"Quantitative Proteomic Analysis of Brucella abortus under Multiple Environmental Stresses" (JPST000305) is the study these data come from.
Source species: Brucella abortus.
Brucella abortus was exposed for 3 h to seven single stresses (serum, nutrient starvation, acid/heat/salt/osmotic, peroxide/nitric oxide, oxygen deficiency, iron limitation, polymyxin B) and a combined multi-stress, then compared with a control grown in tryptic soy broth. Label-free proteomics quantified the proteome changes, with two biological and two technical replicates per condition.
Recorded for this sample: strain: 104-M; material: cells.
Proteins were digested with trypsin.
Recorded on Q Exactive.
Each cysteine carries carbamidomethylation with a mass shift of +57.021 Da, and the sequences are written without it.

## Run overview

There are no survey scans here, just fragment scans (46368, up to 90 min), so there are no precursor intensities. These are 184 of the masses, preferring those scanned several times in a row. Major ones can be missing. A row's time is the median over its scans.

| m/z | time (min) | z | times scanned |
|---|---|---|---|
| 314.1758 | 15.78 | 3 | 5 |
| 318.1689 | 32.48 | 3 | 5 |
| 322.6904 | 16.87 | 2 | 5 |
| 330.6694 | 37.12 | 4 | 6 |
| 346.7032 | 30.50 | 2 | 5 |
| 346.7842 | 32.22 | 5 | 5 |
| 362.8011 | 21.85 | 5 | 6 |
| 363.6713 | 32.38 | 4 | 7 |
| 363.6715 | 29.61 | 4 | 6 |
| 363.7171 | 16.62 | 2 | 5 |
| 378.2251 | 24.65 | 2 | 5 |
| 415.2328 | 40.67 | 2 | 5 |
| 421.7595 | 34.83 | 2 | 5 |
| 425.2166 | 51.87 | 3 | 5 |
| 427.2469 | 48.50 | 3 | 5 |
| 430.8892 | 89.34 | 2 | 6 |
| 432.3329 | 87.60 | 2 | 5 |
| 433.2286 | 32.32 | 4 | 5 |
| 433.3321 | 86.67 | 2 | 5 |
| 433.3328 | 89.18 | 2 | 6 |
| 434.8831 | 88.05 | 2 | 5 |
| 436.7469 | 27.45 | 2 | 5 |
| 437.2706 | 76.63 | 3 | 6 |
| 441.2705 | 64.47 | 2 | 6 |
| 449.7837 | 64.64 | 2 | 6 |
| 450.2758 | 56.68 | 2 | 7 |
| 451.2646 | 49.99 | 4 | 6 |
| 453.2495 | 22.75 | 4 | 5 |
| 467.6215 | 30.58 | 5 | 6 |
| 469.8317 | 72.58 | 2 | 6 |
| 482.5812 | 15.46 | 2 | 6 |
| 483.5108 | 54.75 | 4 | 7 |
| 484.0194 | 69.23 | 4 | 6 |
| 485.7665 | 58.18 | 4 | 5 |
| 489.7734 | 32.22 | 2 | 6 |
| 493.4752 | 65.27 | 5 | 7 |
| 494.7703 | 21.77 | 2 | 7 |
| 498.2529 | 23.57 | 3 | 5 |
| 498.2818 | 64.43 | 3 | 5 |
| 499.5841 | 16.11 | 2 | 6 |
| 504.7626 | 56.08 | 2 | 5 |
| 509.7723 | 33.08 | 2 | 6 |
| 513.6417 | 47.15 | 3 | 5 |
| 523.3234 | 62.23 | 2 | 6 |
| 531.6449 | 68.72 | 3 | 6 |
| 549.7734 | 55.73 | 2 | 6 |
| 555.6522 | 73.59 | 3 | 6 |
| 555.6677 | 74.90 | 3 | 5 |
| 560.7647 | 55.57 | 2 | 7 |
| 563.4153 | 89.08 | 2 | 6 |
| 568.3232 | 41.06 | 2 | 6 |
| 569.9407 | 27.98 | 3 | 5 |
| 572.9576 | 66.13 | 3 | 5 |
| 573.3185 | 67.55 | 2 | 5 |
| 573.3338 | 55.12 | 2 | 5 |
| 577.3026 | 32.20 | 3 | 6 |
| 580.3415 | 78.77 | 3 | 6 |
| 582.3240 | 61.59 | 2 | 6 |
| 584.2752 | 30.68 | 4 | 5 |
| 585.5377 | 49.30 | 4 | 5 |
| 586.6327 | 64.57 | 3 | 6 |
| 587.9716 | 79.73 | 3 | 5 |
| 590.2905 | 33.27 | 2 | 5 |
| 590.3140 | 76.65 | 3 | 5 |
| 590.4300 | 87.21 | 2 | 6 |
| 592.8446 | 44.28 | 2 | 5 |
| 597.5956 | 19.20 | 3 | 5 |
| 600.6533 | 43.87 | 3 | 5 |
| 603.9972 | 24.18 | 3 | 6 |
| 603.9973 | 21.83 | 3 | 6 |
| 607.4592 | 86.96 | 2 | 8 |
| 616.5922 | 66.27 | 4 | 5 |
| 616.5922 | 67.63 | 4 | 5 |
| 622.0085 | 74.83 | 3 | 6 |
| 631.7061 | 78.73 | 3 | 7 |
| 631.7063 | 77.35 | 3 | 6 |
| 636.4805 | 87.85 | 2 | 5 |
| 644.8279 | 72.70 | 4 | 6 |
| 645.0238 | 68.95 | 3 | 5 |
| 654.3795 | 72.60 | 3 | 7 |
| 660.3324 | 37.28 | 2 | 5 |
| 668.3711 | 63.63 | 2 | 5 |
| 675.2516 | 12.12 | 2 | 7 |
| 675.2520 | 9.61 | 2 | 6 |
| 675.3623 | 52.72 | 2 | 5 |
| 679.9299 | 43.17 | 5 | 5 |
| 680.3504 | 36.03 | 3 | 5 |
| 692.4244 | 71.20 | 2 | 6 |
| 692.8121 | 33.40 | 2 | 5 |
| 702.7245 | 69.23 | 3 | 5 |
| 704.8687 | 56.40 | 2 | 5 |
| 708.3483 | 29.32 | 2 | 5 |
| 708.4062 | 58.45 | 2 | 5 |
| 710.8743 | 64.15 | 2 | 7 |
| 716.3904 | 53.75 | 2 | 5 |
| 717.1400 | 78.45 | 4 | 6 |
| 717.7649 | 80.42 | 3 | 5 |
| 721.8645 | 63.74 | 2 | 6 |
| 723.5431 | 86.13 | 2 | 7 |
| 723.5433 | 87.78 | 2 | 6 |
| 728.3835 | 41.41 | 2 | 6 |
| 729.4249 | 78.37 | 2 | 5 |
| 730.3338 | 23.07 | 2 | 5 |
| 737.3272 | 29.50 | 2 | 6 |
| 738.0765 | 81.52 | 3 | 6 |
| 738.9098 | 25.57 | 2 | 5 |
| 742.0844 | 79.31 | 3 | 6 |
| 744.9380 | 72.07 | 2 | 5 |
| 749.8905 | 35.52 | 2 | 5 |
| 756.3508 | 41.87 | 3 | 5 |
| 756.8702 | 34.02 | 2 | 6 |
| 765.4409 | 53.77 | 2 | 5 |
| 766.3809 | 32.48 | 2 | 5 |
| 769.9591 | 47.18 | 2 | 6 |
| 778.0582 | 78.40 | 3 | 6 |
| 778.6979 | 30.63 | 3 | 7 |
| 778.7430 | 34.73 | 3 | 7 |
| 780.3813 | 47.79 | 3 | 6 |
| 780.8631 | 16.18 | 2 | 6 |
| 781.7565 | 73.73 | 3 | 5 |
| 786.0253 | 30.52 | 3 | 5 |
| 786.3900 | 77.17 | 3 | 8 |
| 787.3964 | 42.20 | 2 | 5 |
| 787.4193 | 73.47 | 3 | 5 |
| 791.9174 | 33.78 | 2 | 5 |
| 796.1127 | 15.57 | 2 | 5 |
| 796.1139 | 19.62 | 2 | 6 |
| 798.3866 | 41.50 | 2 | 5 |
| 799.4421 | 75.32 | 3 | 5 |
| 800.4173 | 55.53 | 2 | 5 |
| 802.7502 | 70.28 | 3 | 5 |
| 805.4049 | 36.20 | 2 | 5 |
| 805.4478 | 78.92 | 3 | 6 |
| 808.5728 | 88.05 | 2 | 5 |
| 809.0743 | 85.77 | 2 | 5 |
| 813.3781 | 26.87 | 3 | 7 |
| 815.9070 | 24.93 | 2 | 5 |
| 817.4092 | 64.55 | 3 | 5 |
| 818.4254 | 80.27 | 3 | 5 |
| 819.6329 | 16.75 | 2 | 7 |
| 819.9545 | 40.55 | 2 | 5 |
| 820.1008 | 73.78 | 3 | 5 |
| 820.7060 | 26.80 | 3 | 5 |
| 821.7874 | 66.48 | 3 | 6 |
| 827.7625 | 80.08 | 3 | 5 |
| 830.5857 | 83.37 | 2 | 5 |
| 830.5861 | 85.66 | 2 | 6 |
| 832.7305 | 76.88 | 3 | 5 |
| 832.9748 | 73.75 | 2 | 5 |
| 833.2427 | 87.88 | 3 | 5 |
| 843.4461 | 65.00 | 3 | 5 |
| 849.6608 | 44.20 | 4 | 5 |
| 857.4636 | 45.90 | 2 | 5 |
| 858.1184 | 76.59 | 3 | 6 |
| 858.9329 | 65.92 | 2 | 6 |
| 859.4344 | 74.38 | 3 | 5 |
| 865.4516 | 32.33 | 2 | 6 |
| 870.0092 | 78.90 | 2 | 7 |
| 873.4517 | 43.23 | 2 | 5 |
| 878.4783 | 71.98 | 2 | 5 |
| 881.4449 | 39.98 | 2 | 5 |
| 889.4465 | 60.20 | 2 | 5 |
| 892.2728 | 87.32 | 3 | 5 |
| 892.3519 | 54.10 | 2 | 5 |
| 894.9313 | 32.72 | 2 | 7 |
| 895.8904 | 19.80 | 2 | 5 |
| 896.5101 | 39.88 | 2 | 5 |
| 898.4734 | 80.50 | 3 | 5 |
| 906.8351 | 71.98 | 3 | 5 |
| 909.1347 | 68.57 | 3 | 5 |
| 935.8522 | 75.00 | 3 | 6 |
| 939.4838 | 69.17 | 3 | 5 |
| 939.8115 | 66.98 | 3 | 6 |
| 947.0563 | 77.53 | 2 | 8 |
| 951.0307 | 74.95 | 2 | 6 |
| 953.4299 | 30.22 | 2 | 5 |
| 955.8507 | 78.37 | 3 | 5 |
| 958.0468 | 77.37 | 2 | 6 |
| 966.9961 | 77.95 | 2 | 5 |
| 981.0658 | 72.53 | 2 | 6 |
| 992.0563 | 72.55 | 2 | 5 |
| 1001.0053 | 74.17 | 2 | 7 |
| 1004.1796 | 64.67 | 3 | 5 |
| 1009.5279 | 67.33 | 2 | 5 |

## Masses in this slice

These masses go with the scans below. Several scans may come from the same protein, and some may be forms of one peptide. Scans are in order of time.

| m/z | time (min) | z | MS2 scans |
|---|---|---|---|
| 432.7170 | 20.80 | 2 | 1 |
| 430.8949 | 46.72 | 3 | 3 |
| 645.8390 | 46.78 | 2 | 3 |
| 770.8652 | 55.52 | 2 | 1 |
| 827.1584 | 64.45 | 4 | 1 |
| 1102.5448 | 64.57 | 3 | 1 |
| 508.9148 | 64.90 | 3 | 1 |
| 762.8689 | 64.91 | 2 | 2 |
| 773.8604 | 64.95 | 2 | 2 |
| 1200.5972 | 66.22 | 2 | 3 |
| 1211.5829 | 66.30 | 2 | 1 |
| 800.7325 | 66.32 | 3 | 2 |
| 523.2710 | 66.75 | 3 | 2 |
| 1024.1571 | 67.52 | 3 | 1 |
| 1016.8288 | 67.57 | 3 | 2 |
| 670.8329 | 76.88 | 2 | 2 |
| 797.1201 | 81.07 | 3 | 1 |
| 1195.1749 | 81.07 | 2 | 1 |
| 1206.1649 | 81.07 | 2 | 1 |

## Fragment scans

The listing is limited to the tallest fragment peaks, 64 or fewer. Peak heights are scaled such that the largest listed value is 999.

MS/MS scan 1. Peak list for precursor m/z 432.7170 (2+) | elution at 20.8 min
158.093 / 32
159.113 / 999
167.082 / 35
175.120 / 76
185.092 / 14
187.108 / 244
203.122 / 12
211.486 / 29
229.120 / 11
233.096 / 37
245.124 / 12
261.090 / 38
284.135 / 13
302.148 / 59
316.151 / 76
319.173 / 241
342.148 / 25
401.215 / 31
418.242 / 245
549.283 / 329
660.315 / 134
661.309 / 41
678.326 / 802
Sequences that fit:
1. SVEMVGSR 0.99
Protein: Elongation factor G (fusA, Q57CQ5)
Fragment assignments:
159.113,a2
678.326,y6
549.283,y5
418.242,y4
187.108,b2
319.173,y3
660.315,y6-H2O
175.120,y1
316.151,b3
302.148,y3-NH3
261.090,internal-EM
233.096,internal-EM-CO
158.093,y1-NH3
401.215,y4-NH3
245.124,y2-NH3
229.120,internal-VE

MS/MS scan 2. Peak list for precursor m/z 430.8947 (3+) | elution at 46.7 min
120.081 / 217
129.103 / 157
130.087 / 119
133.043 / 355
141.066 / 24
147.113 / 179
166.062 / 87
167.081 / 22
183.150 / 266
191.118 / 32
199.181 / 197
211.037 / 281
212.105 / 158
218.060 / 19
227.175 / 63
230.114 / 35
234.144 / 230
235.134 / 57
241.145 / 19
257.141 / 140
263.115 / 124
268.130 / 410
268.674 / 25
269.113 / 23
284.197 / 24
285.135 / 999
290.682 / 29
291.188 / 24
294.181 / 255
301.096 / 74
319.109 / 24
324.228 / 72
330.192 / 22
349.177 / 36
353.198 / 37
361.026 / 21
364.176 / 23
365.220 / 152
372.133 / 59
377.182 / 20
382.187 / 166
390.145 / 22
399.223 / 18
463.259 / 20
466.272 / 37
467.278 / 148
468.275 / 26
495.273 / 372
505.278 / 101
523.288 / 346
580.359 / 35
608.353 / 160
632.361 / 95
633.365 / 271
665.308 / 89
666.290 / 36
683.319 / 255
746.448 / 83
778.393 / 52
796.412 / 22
Sequences that fit:
1. FHPILCGTAFK 0.99
Protein: Elongation factor G (fusA, Q57CQ5)
Fragment assignments:
285.135,b2
495.273,b4
133.043,immonium C(cam)
523.288,y5
683.319,y6
294.181,y2
120.081,immonium F
199.181,internal-IL-CO
147.113,y1
382.187,b3
608.353,b5
212.105,internal-GTA-H2O
129.103,y1-H2O
365.220,y3
467.278,a4
257.141,a2
130.087,y1-NH3
505.278,y5-H2O
665.308,y6-H2O
301.096,internal-CGT-H2O
324.228,internal-PIL
227.175,internal-IL
778.393,y7-H2O
466.272,y4
666.290,y6-NH3
230.114,internal-GTA
580.359,a5
319.109,internal-CGT
364.176,b3-H2O
796.412,y7
390.145,internal-CGTA
377.182,internal-GTAF
218.060,internal-CG

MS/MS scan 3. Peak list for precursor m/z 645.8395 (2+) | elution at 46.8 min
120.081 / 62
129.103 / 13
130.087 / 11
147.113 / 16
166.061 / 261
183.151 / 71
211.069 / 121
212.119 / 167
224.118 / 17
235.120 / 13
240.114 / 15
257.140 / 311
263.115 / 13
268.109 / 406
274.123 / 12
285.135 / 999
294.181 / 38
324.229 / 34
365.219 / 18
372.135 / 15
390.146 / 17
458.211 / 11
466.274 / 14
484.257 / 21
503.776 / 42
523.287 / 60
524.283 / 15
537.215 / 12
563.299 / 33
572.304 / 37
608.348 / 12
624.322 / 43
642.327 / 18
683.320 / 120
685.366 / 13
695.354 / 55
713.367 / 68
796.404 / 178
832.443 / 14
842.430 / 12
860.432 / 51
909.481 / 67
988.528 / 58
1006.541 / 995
Same neutral mass as scan 2, in a different charge state and at about the same time. The peaks in common include scan 2's b2, y1, y2, y3, y4, y5, y6 and y7.
Sequences that fit:
1. FHPILCGTAFK 0.99
Protein: Elongation factor G (fusA, Q57CQ5)
Fragment assignments:
285.135,b2
1006.541,y9
257.140,a2
796.404,y7
683.320,y6
909.481,y8
120.081,immonium F
523.287,y5
988.528,y9-H2O
503.776,y9++
294.181,y2
572.304,y10++
324.229,internal-PIL
563.299,y10-H2O++
484.257,internal-PILC
642.327,internal-PILCGT
365.219,y3
390.146,internal-CGTA
147.113,y1
466.274,y4
129.103,y1-H2O
235.120,internal-HP
274.123,internal-LC
130.087,y1-NH3

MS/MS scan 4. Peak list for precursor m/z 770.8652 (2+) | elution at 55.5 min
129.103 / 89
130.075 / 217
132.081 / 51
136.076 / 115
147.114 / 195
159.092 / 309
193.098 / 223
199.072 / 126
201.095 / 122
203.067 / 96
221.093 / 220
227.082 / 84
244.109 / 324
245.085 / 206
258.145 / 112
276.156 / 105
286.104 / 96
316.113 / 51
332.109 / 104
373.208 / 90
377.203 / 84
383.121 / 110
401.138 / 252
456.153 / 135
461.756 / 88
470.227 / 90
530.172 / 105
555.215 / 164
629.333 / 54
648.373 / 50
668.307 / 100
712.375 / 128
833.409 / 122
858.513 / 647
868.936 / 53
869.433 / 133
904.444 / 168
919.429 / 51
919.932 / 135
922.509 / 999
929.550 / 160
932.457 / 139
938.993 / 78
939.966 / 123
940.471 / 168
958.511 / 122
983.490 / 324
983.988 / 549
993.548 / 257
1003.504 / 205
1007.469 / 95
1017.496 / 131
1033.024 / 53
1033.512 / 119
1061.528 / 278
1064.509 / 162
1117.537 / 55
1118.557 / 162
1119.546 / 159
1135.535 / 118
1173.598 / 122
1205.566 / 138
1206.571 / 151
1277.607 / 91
Sequences that fit:
1. ESSDEAPLSM[+15.9949]LAFK 0.90
Protein: Elongation factor G (fusA, Q57CQ5)
Fragment assignments:
922.509,y8
858.513,y8-CH4SO
993.548,y9
401.138,b4-H2O
147.114,y1
929.550,y9-CH4SO
712.375,y6
199.072,b2-H2O
530.172,b5-H2O
332.109,internal-SDE
286.104,b3-H2O
129.103,y1-H2O
461.756,y8++
629.333,internal-PLSM[+15.9949]LA
316.113,internal-DEA
648.373,y6-CH4SO

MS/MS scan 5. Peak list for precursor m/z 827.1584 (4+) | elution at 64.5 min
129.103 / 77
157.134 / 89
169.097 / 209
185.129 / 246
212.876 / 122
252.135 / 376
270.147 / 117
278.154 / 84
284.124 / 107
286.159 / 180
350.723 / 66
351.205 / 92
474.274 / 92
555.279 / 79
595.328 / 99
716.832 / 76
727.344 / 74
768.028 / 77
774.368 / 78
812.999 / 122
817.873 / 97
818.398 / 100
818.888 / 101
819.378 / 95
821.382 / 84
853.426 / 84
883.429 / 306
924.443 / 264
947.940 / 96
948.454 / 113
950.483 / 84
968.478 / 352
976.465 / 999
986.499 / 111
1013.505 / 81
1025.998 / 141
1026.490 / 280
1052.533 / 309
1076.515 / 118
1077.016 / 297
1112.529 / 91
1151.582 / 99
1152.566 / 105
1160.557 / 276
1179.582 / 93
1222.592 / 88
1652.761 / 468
Sequences that fit:
1. ALTWDGTIGAPATVGEIPADMADKAEEYREK 0.90
Protein: Elongation factor G (fusA, Q57CQ5)
Fragment assignments:
976.465,y17++
1652.761,y14
252.135,internal-PAT-H2O
968.478,b10-H2O
1052.533,y8
883.429,y15++
1077.016,y19++ iso1
1026.490,y18++ iso1
1160.557,y21++
924.443,y7
185.129,b2
169.097,internal-AP
1025.998,y18++
1076.515,y19++
270.147,internal-PAT
986.499,b10
284.124,internal-PAD
595.328,y4
817.873,y14-H2O++
947.940,y16++
157.134,a2
555.279,internal-PATVGE
129.103,y1-H2O
727.344,b7-H2O

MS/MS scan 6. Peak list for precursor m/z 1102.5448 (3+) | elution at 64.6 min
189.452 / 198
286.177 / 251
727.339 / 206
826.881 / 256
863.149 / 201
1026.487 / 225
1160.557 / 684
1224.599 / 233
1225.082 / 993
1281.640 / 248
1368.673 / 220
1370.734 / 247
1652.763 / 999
Sequences that fit:
1. ALTWDGTIGAPATVGEIPADMADKAEEYREK 0.60
Protein: Elongation factor G (fusA, Q57CQ5), if the peptide is right
Fragment assignments:
1652.763,y14
1160.557,y21++
826.881,y14++
286.177,b3
1224.599,y23++
727.339,b7-H2O

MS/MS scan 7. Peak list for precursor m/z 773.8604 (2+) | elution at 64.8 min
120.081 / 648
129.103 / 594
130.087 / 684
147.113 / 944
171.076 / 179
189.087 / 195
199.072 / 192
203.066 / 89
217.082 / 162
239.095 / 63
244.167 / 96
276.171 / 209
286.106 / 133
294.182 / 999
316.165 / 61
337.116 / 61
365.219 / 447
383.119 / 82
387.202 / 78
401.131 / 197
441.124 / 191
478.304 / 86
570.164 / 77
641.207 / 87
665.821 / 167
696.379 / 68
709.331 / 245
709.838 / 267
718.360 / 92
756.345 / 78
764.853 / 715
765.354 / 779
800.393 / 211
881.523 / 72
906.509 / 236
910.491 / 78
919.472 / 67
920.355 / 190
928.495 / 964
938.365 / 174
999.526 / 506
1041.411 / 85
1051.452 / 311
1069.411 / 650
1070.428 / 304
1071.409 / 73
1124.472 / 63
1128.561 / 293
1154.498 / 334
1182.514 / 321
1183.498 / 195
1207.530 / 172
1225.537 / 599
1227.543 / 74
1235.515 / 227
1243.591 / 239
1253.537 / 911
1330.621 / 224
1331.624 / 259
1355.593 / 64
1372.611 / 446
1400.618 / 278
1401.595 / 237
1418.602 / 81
Sequences that fit:
1. ESSDEAPLSMLAFK with a sodium ion in place of a proton (+21.982 Da) (unlocalised) 0.90
Protein: Elongation factor G (fusA, Q57CQ5)
Fragment assignments:
294.182,y2
147.113,y1
1253.537,b12
765.354,prec-NH3++
764.853,prec-H2O++
130.087,y1-NH3
1069.411,b10
120.081,immonium F
1225.537,a12
129.103,y1-H2O
365.219,y3
1372.611,a13
1154.498,a11
1182.514,b11
1128.561,y10
1400.618,b13
709.838,y13++ iso1
1331.624,y12 iso1
709.331,y13++
1243.591,y11
906.509,y8
1235.515,b12-H2O
1330.621,y12
276.171,y2-H2O
401.131,b4-H2O
189.087,a2
199.072,b2-H2O
441.124,internal-SSDE[+21.9819]
920.355,b9-H2O
938.365,b9
665.821,y12++
217.082,b2
286.106,b3-H2O
203.066,internal-SD
641.207,b6
478.304,y4
1041.411,a10
570.164,b5
696.379,y6

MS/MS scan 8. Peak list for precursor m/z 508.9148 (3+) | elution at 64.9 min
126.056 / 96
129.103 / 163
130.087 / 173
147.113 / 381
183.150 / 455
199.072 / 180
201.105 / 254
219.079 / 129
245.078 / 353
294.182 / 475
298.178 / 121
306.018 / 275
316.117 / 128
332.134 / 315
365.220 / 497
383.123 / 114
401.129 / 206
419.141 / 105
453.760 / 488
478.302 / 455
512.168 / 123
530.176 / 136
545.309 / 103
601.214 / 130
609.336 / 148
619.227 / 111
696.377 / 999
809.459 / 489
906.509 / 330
Compared with scan 4, the neutral mass is about 15.99 Da lighter. The peaks in common include that scan's y1. Shifted by that mass, divided by the ion's charge: scan 4's y6 to 696.377, y8 to 906.509, y8++ to 453.760.
Sequences that fit:
1. ESSDEAPLSMLAFK 0.99
Protein: Elongation factor G (fusA, Q57CQ5)
Fragment assignments:
696.377,y6
365.220,y3
809.459,y7
453.760,y8++
294.182,y2
478.302,y4
147.113,y1
245.078,internal-DE
906.509,y8
401.129,b4-H2O
199.072,b2-H2O
130.087,y1-NH3
129.103,y1-H2O
609.336,y5
530.176,b5-H2O
601.214,b6-H2O
219.079,internal-SM
316.117,internal-DEA
298.178,internal-PLS
619.227,b6
419.141,b4

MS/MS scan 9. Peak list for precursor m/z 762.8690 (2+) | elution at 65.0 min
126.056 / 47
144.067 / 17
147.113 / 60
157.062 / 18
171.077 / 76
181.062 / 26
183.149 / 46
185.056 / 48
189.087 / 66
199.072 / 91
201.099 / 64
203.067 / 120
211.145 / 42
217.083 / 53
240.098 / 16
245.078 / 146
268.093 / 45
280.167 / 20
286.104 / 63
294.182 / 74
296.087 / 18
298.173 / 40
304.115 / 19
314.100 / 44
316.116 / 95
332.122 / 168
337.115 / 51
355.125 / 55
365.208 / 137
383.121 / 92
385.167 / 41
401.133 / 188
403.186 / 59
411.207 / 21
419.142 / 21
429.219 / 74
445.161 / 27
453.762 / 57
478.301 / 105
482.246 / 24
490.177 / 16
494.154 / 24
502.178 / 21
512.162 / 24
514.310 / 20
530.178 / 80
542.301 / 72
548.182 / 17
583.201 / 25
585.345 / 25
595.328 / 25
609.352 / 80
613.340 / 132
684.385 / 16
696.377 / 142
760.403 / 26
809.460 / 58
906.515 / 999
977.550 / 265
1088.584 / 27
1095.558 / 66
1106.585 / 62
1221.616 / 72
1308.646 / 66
The same neutral mass as scan 8, in a different charge state and at about the same time. Recurring here: scan 8's b4, y1, y2, y4, y6, y7, y8 and y8++.
Sequences that fit:
1. ESSDEAPLSMLAFK 0.99
Protein: Elongation factor G (fusA, Q57CQ5)
Fragment assignments:
906.515,y8
977.550,y9
401.133,b4-H2O
245.078,internal-DE
696.377,y6
613.340,internal-PLSMLA
203.067,internal-SD
478.301,y4
316.116,internal-DEA
199.072,b2-H2O
609.352,y5
530.178,b5-H2O
294.182,y2
429.219,internal-PLSM
1221.616,y11
542.301,internal-PLSML
189.087,a2
1308.646,y12
286.104,b3-H2O
1106.585,y10
147.113,y1
809.460,y7
453.762,y8++
217.083,b2
185.056,internal-SD-H2O
183.149,internal-PL-CO
211.145,internal-PL
1088.584,y10-H2O
419.142,b4
304.115,b3
548.182,b5

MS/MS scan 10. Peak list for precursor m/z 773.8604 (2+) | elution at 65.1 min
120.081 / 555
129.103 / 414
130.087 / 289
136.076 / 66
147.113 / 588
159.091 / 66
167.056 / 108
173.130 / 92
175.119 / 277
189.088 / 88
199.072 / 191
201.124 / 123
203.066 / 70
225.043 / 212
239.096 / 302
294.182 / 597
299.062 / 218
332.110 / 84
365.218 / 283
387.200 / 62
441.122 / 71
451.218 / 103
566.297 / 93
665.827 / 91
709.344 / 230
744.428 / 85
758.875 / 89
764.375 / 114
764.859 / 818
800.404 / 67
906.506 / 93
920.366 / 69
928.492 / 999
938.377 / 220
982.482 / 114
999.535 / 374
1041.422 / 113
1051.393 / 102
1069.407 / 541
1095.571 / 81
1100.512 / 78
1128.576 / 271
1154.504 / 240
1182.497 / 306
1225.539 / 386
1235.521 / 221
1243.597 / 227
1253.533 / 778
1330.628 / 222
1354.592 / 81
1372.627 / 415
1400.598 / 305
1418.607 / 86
The same precursor as scan 7 and at about the same time. The peaks in common include scan 7's y2, y3, y8, y10, y11, y12, y12++ and y13++.
Sequences that fit:
1. ESSDEAPLSMLAFK plus a sodium ion in place of a proton (+21.982 Da), site not determined 0.90
Protein: Elongation factor G (fusA, Q57CQ5)
Fragment assignments:
764.859,prec-H2O++
1253.533,b12
294.182,y2
147.113,y1
120.081,immonium F
1069.407,b10
129.103,y1-H2O
1225.539,a12
1182.497,b11
1400.598,b13
130.087,y1-NH3
365.218,y3
1128.576,y10
1154.504,a11
709.344,y13++
1243.597,y11
1330.628,y12
1235.521,b12-H2O
938.377,b9
199.072,b2-H2O
201.124,internal-LS
1041.422,a10
1051.393,b10-H2O
906.506,y8
173.130,internal-LS-CO
665.827,y12++
189.088,a2
441.122,internal-SSDE[+21.9819]
203.066,internal-SD
920.366,b9-H2O

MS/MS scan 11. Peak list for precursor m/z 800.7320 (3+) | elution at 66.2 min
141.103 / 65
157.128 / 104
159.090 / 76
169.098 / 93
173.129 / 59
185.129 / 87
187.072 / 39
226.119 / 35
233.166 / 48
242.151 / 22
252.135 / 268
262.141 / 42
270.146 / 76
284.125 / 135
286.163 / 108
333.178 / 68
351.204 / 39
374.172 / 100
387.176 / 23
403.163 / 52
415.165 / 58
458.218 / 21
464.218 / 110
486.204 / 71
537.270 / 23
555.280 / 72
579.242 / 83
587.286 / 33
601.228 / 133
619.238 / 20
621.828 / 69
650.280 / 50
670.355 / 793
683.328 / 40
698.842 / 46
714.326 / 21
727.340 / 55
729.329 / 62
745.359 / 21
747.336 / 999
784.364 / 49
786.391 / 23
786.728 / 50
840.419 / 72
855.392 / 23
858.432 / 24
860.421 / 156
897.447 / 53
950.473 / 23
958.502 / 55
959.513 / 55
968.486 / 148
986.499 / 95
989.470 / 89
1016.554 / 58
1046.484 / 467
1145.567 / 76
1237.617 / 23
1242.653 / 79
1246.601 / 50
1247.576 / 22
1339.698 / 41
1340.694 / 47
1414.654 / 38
Compared with scan 5, the neutral mass is about 905.43 Da lighter. Recurring here: that scan's b2 and b10. Moved by the same mass: that scan's y14 to 747.336 (y7 here).
Sequences that fit:
1. ALTWDGTIGAPATVGEIPADMADK 0.99
Protein: Elongation factor G (fusA, Q57CQ5)
Fragment assignments:
747.336,y7
1046.484,y10
252.135,internal-PAT-H2O
860.421,y8
968.486,b10-H2O
284.125,internal-PAD
601.228,internal-PADMAD
464.218,y4
374.172,y7++
986.499,b10
169.098,internal-AP
989.470,y9
185.129,b2
579.242,y5
1145.567,y11
159.090,immonium W
270.146,internal-PAT
555.280,internal-PATVGE
840.419,b8-H2O
486.204,internal-PADMA
333.178,y3
141.103,internal-AP-CO
729.329,y7-H2O
415.165,internal-PADM
959.513,a10 iso1
958.502,a10
727.340,b7-H2O
897.447,b9-H2O
403.163,internal-TWD
650.280,y6
1246.601,y12
698.842,y14-H2O++
262.141,y2
187.072,internal-GE
226.119,internal-GAP
587.286,b5
858.432,b8
1237.617,b13-H2O
242.151,internal-IGA
745.359,b7

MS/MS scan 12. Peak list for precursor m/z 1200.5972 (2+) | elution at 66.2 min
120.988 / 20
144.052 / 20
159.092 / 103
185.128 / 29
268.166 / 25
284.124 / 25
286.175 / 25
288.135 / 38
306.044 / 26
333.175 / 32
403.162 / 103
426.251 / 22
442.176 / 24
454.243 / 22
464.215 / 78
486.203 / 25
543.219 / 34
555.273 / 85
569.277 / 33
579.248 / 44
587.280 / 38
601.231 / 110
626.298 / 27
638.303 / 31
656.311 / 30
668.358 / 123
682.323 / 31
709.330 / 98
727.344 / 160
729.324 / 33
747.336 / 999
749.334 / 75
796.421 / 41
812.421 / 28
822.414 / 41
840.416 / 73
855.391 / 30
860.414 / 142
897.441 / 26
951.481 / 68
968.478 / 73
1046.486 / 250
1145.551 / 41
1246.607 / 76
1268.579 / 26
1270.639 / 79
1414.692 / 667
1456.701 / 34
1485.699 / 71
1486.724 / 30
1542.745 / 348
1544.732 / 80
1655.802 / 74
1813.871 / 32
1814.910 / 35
Same neutral mass as scan 11, at another charge and at about the same time. Recurring here: scan 11's y3, y4, y5, y7, y8, y10, y11 and y12.
Sequences that fit:
1. ALTWDGTIGAPATVGEIPADMADK 0.99
Protein: Elongation factor G (fusA, Q57CQ5)
Fragment assignments:
747.336,y7
1414.692,y14
1542.745,y16
1046.486,y10
727.344,b7-H2O
860.414,y8
601.231,internal-PADMAD
403.162,internal-TWD
159.092,immonium W
555.273,internal-PATVGE
464.215,y4
1246.607,y12
1655.802,y17
968.478,b10-H2O
840.416,b8-H2O
1485.699,y15
579.248,y5
1145.551,y11
587.280,b5
288.135,internal-TW
729.324,y7-H2O
569.277,b5-H2O
333.175,y3
1813.871,y19
185.128,b2
626.298,b6-H2O
897.441,b9-H2O
284.124,internal-PAD
268.166,b3-H2O
286.175,b3
486.203,internal-PADMA
454.243,b4-H2O

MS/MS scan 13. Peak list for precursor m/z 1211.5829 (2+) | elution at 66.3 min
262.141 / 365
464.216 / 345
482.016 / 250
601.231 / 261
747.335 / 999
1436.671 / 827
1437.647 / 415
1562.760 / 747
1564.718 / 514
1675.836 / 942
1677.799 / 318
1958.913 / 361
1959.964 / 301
Sequences that fit:
1. ALTWDGTIGAPATVGEIPADMADK with a sodium ion in place of a proton (+21.982 Da); the site is not settled 0.40
Protein: Elongation factor G (fusA, Q57CQ5), if the peptide is right
Fragment assignments:
747.335,y7
1675.836,b17
1436.671,y14
1562.760,b16
1564.718,y16
262.141,y2
1958.913,b20
464.216,y4
1677.799,y17
601.231,internal-PADMAD

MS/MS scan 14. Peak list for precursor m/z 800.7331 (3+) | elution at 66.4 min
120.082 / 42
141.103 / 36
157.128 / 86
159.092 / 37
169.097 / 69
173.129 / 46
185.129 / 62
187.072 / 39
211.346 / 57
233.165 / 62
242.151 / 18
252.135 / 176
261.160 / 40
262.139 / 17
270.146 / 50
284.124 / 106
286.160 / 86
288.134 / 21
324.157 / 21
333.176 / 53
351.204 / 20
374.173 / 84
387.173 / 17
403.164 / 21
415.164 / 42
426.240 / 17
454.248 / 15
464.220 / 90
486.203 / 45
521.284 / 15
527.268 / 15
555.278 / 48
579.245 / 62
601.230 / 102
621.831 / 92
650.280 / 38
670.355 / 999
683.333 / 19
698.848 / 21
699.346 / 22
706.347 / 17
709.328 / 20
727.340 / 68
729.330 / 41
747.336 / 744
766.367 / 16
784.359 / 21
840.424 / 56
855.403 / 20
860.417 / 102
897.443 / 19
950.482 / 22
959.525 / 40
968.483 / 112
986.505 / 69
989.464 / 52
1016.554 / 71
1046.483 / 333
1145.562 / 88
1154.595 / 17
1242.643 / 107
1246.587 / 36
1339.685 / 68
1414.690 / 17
Same neutral mass as scan 12, in a different charge state and at about the same time. The peaks in common include that scan's y4, y5, y7, y8, y10, y11, y12 and y14.
Sequences that fit:
1. ALTWDGTIGAPATVGEIPADMADK 0.99
Protein: Elongation factor G (fusA, Q57CQ5)
Fragment assignments:
747.336,y7
1046.483,y10
252.135,internal-PAT-H2O
968.483,b10-H2O
284.124,internal-PAD
860.417,y8
601.230,internal-PADMAD
464.220,y4
1145.562,y11
374.173,y7++
986.505,b10
169.097,internal-AP
727.340,b7-H2O
579.245,y5
185.129,b2
840.424,b8-H2O
333.176,y3
989.464,y9
270.146,internal-PAT
555.278,internal-PATVGE
486.203,internal-PADMA
415.164,internal-PADM
729.330,y7-H2O
187.072,internal-GE
650.280,y6
159.092,immonium W
141.103,internal-AP-CO
1246.587,y12
699.346,y14-NH3++
288.134,internal-TW
403.164,internal-TWD
698.848,y14-H2O++
897.443,b9-H2O
242.151,internal-IGA
262.139,y2
1154.595,b12
1414.690,y14
454.248,b4-H2O

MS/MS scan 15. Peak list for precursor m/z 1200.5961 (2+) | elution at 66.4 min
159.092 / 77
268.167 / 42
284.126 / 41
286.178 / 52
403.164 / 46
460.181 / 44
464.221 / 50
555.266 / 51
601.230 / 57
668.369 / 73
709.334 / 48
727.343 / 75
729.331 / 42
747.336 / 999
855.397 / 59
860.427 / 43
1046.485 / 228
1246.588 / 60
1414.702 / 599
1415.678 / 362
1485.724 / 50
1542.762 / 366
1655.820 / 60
Same neutral mass as scan 14, in a different charge state and at about the same time. The peaks in common include that scan's y4, y7, y8, y10, y12 and y14.
Sequences that fit:
1. ALTWDGTIGAPATVGEIPADMADK 0.90
Protein: Elongation factor G (fusA, Q57CQ5)
Fragment assignments:
747.336,y7
1414.702,y14
1542.762,y16
1046.485,y10
159.092,immonium W
727.343,b7-H2O
1655.820,y17
1246.588,y12
601.230,internal-PADMAD
286.178,b3
1485.724,y15
464.221,y4
403.164,internal-TWD
860.427,y8
729.331,y7-H2O
268.167,b3-H2O
284.126,internal-PAD

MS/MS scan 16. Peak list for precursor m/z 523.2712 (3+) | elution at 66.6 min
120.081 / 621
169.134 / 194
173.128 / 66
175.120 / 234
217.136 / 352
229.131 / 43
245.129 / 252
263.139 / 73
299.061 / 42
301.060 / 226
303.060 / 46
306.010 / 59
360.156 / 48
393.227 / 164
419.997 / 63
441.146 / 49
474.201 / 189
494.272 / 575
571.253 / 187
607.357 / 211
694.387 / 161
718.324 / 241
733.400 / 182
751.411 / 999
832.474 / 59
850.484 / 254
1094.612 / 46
Sequences that fit:
1. IMNDPFVGSLTFAR 0.99
Protein: Elongation factor G (fusA, Q57CQ5)
Fragment assignments:
751.411,y7
120.081,immonium F
494.272,y4
217.136,a2
850.484,y8
245.129,b2
718.324,b6
175.120,y1
607.357,y5
474.201,b4
571.253,b5
733.400,y7-H2O
393.227,y3
694.387,y6
832.474,y8-H2O
360.156,internal-DPF
1094.612,y10
229.131,y2-NH3

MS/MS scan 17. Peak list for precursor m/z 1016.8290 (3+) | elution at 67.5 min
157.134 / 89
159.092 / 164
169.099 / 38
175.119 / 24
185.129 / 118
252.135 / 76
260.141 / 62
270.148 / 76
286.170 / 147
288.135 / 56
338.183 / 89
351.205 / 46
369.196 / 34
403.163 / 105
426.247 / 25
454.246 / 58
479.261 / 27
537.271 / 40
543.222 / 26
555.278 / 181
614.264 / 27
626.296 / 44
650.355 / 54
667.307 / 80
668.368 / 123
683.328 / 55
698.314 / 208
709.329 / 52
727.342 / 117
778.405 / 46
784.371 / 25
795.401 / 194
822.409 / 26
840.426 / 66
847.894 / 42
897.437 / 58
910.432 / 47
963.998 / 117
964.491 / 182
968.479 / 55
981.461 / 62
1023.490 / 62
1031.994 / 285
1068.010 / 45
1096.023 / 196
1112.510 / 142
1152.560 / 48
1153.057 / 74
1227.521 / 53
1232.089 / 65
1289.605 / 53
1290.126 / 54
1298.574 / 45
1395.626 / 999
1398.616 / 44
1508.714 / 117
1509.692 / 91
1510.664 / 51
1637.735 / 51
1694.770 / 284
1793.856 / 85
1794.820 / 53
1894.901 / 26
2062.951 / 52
Compared with scan 5, this peptide measures about 257.14 Da lighter. Recurring here: that scan's b2. Shifted by that mass, divided by the ion's charge: scan 5's y4 to 338.183 (y2 here), y7 to 667.307 (y5 here), y8 to 795.401 (y6 here), y14 to 1395.626 (y12 here), y17++ to 847.894 (y15++ here).
Sequences that fit:
1. ALTWDGTIGAPATVGEIPADMADKAEEYR 0.99
Protein: Elongation factor G (fusA, Q57CQ5)
Fragment assignments:
1395.626,y12
1031.994,y19++
1694.770,y15
698.314,y12++
1096.023,y21++
795.401,y6
555.278,internal-PATVGE
159.092,immonium W
1112.510,y9
185.129,b2
727.342,b7-H2O
1508.714,y13
403.163,internal-TWD
157.134,a2
338.183,y2
1793.856,y16
667.307,y5
270.148,internal-PAT
252.135,internal-PAT-H2O
1153.057,y22++ iso1
840.426,b8-H2O
260.141,internal-TW-CO
981.461,y8
1023.490,y19-NH3++
897.437,y16++
454.246,b4-H2O
288.135,internal-TW
968.479,b10-H2O
1227.521,y10
2062.951,y19
1637.735,y14
1152.560,y22++
910.432,y7
1298.574,y11
626.296,b6-H2O
847.894,y15++
169.099,internal-AP
614.264,y10++
1894.901,y17
175.119,y1

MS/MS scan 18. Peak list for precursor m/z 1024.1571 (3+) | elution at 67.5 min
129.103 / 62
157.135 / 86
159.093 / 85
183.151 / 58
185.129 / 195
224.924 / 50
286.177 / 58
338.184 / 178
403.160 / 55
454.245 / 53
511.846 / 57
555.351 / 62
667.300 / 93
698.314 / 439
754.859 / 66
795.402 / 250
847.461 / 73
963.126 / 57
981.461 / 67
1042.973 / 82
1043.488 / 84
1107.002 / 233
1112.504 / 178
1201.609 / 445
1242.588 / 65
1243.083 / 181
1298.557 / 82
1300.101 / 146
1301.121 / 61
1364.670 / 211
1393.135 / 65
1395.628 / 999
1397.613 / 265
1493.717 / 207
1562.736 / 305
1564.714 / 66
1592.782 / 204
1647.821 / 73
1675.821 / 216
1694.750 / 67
Compared with scan 17, the neutral mass is about 21.98 Da heavier. The peaks in common include that scan's y2, y5, y6, y8, y9, y11, y12 and y12++. Shifted by that mass, divided by the ion's charge: that scan's y19++ to 1042.973, y21++ to 1107.002.
Sequences that fit:
1. ALTWDGTIGAPATVGEIPADMADKAEEYR with a sodium ion in place of a proton (+21.982 Da); the site is not settled 0.90
Protein: Elongation factor G (fusA, Q57CQ5)
Fragment assignments:
1395.628,y12
698.314,y12++
1562.736,b16
795.402,y6
1107.002,y21++
1675.821,b17
185.129,b2
1243.083,y24++ iso1
338.184,y2
1112.504,y9
1300.101,y25++
667.300,y5
157.135,a2
159.093,immonium W
1042.973,y19++
1298.557,y11
981.461,y8
754.859,y13++
1393.135,y26++
1242.588,y24++
286.177,b3
403.160,internal-TWD
454.245,b4-H2O

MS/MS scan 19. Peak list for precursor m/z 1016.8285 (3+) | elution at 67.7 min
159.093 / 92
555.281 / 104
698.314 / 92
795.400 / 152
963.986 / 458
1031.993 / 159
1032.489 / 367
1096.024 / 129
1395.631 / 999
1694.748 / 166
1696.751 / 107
Same precursor as scan 17 and at about the same time. Recurring here: scan 17's y6, y12, y12++, y19++ and y21++.
Sequences that fit:
1. ALTWDGTIGAPATVGEIPADMADKAEEYR 0.60
Protein: Elongation factor G (fusA, Q57CQ5), if the peptide is right
Fragment assignments:
1395.631,y12
1032.489,y19++ iso1
1031.993,y19++
795.400,y6
1096.024,y21++
555.281,internal-PATVGE
159.093,immonium W
698.314,y12++

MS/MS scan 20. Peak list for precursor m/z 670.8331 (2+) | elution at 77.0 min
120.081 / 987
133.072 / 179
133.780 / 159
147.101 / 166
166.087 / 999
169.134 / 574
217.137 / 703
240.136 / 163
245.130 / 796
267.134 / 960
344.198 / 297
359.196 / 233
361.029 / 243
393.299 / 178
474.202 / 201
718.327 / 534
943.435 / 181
Compared with scan 16, this peptide measures about 227.14 Da lighter. Recurring here: scan 16's b2, b4 and b6. Moved by the same mass: scan 16's y3 to 166.087 (y1 here), y4 to 267.134 (y2 here).
Sequences that fit:
1. IMNDPFVGSLTF 0.90
Protein: Elongation factor G (fusA, Q57CQ5)
Fragment assignments:
166.087,y1
120.081,immonium F
267.134,y2
245.130,b2
217.137,a2
718.327,b6
344.198,internal-PFV
359.196,internal-GSLT
474.202,b4
943.435,b9-H2O

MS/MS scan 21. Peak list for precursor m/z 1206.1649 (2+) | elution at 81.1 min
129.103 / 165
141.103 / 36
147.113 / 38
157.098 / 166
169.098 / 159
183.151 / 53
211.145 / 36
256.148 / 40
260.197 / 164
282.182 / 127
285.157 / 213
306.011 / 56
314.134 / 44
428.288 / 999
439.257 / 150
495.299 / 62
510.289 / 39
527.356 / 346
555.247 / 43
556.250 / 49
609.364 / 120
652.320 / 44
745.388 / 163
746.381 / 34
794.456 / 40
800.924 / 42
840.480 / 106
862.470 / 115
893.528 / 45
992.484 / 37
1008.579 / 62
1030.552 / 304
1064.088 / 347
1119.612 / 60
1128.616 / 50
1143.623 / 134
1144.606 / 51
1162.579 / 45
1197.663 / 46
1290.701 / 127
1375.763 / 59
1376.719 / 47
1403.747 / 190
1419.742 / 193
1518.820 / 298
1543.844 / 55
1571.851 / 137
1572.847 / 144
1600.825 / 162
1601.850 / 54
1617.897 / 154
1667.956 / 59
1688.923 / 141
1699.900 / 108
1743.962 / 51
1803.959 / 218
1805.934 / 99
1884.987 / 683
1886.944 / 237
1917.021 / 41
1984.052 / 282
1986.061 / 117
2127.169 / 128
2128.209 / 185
Sequences that fit:
1. GVQPLLDAVVEFLPAPTDVPAIK and a sodium ion in place of a proton (+21.982 Da), position not fixed by the fragments 0.90
Protein: Elongation factor G (fusA, Q57CQ5)
Fragment assignments:
428.288,y4
1884.987,b18
1064.088,y20++
527.356,y5
1518.820,y14
1984.052,b19
1803.959,y17
285.157,b3
1419.742,y13
1403.747,b13
157.098,b2
129.103,a2
260.197,y2
169.098,internal-PA
1617.897,y15
439.257,internal-PLLD
1572.847,b15 iso1
1688.923,y16
1571.851,b15
1143.623,b11
2127.169,y20
282.182,internal-LPA
609.364,internal-PLLDAV
840.480,y8
495.299,b5
1008.579,y10
1119.612,y21-NH3++
1375.763,a13
183.151,internal-PL-CO
1197.663,prec-NH3++
314.134,internal-PTD
800.924,y15-NH3++
1917.021,y18
794.456,b8
147.113,y1
211.145,internal-PL
141.103,internal-PA-CO

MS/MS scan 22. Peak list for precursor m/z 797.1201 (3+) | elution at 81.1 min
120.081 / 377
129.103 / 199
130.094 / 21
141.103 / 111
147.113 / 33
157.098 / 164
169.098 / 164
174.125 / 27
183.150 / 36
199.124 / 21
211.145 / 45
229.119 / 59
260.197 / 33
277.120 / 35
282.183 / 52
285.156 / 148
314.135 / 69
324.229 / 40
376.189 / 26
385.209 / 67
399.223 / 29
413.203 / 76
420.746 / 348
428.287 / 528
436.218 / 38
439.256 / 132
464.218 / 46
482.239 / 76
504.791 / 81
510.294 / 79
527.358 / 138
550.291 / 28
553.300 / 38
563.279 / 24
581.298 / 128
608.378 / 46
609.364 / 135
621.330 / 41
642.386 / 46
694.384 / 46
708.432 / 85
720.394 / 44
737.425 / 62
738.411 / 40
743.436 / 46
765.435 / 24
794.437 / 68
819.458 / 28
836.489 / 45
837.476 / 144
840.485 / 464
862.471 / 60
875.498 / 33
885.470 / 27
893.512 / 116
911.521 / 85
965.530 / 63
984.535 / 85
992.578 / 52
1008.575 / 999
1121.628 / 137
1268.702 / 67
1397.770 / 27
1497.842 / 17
Relative to scan 21, this peptide measures about 21.98 Da lighter. Shared peaks include scan 21's b2, b3, y1, y2, y4, y5, y8 and y10. Moved by the same mass: that scan's b11 to 1121.628, y13 to 1397.770.
Sequences that fit:
1. GVQPLLDAVVEFLPAPTDVPAIK 0.99
Protein: Elongation factor G (fusA, Q57CQ5)
Fragment assignments:
1008.575,y10
428.287,y4
840.485,y8
120.081,immonium F
420.746,y8++
129.103,a2
157.098,b2
169.098,internal-PA
285.156,b3
527.358,y5
1121.628,b11
609.364,internal-PLLDAV
439.256,internal-PLLD
581.298,internal-PAPTDV
893.512,b9
141.103,internal-PA-CO
911.521,y9
504.791,y10++
510.294,internal-PLLDA
413.203,internal-PTDV
314.135,internal-PTD
794.437,b8
1268.702,b12
385.209,internal-DAVV
229.119,internal-LD
282.183,internal-LPA
992.578,b10
608.378,b6
642.386,y6
743.436,y7
211.145,internal-PL
324.229,internal-PLL
183.150,internal-PL-CO
277.120,internal-EF
875.498,b9-H2O
147.113,y1
260.197,y2
399.223,internal-LDAV
1397.770,y13
376.189,internal-VEF

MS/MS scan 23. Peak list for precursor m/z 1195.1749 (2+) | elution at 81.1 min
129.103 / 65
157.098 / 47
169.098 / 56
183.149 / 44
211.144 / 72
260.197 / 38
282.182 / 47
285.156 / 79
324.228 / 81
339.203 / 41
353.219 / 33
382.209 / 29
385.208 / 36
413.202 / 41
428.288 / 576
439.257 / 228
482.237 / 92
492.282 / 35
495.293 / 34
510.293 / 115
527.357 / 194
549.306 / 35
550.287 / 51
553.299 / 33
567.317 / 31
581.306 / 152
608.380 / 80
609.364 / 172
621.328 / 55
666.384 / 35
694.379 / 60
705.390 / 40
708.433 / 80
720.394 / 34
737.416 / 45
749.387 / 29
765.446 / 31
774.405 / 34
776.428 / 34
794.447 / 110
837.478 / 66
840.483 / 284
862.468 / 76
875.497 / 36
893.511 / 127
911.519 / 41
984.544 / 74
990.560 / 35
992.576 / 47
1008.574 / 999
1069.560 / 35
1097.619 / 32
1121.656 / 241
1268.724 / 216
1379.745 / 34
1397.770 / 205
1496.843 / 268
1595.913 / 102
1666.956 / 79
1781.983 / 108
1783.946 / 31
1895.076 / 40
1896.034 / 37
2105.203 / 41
Same neutral mass as scan 22, at another charge and at about the same time. The peaks in common include scan 22's b10, y2, y4, y5, y8, y9, y10 and y13.
Sequences that fit:
1. GVQPLLDAVVEFLPAPTDVPAIK 0.99
Protein: Elongation factor G (fusA, Q57CQ5)
Fragment assignments:
1008.574,y10
428.288,y4
840.483,y8
1496.843,y14
1121.656,y11
439.257,internal-PLLD
1268.724,y12
1397.770,y13
527.357,y5
609.364,internal-PLLDAV
893.511,b9
510.293,internal-PLLDA
794.447,b8
1781.983,y17
1595.913,y15
324.228,internal-PLL
608.380,b6
285.156,b3
1666.956,y16
211.144,internal-PL
129.103,a2
169.098,internal-PA
992.576,b10
282.182,internal-LPA
157.098,b2
183.149,internal-PL-CO
2105.203,y20
413.202,internal-PTDV
911.519,y9
339.203,internal-QPL
705.390,b7-H2O
1895.076,y18
260.197,y2
385.208,internal-DAVV
875.497,b9-H2O
990.560,y10-H2O
1379.745,y13-H2O
776.428,b8-H2O
495.293,b5
382.209,b4

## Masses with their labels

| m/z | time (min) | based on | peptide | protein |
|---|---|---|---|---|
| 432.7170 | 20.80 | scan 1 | SVEMVGSR | fusA |
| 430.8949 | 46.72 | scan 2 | FHPILCGTAFK | fusA |
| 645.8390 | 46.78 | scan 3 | FHPILCGTAFK | fusA |
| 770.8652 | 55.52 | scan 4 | ESSDEAPLSM[+15.9949]LAFK | fusA |
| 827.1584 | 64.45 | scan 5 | ALTWDGTIGAPATVGEIPADMADKAEEYREK | fusA |
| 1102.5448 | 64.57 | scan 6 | ALTWDGTIGAPATVGEIPADMADKAEEYREK (uncertain) | fusA, if the peptide is right |
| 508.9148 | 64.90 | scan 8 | ESSDEAPLSMLAFK | fusA |
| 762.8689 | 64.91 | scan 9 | ESSDEAPLSMLAFK | fusA |
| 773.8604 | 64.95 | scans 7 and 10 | ESSDEAPLSMLAFK, carrying a sodium ion in place of a proton (+21.982 Da) at an undetermined site | fusA |
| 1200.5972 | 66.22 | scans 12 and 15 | ALTWDGTIGAPATVGEIPADMADK | fusA |
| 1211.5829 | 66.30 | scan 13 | ALTWDGTIGAPATVGEIPADMADK plus a sodium ion in place of a proton (+21.982 Da), site not determined (only a guess) | fusA, if the peptide is right |
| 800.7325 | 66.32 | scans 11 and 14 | ALTWDGTIGAPATVGEIPADMADK | fusA |
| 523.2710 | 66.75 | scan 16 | IMNDPFVGSLTFAR | fusA |
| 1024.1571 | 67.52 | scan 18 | ALTWDGTIGAPATVGEIPADMADKAEEYR + a sodium ion in place of a proton (+21.982 Da) (site open) | fusA |
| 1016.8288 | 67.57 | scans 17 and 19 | ALTWDGTIGAPATVGEIPADMADKAEEYR | fusA |
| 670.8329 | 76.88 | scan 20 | IMNDPFVGSLTF | fusA |
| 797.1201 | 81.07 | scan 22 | GVQPLLDAVVEFLPAPTDVPAIK | fusA |
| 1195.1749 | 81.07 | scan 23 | GVQPLLDAVVEFLPAPTDVPAIK | fusA |
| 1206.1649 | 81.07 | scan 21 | GVQPLLDAVVEFLPAPTDVPAIK plus a sodium ion in place of a proton (+21.982 Da), site not determined | fusA |

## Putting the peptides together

- Scans 1, 2, 3, 4, 5, 7, 8, 9, 10, 11, 12, 14, 15, 16, 17, 18, 20, 21, 22 and 23: 9 peptides of Elongation factor G (fusA, Q57CQ5). These scans cover residues 152-159, 188-218, 258-268, 271-293 and 306-333 of its 694 residues. Scans 6, 13 and 19 may belong here too.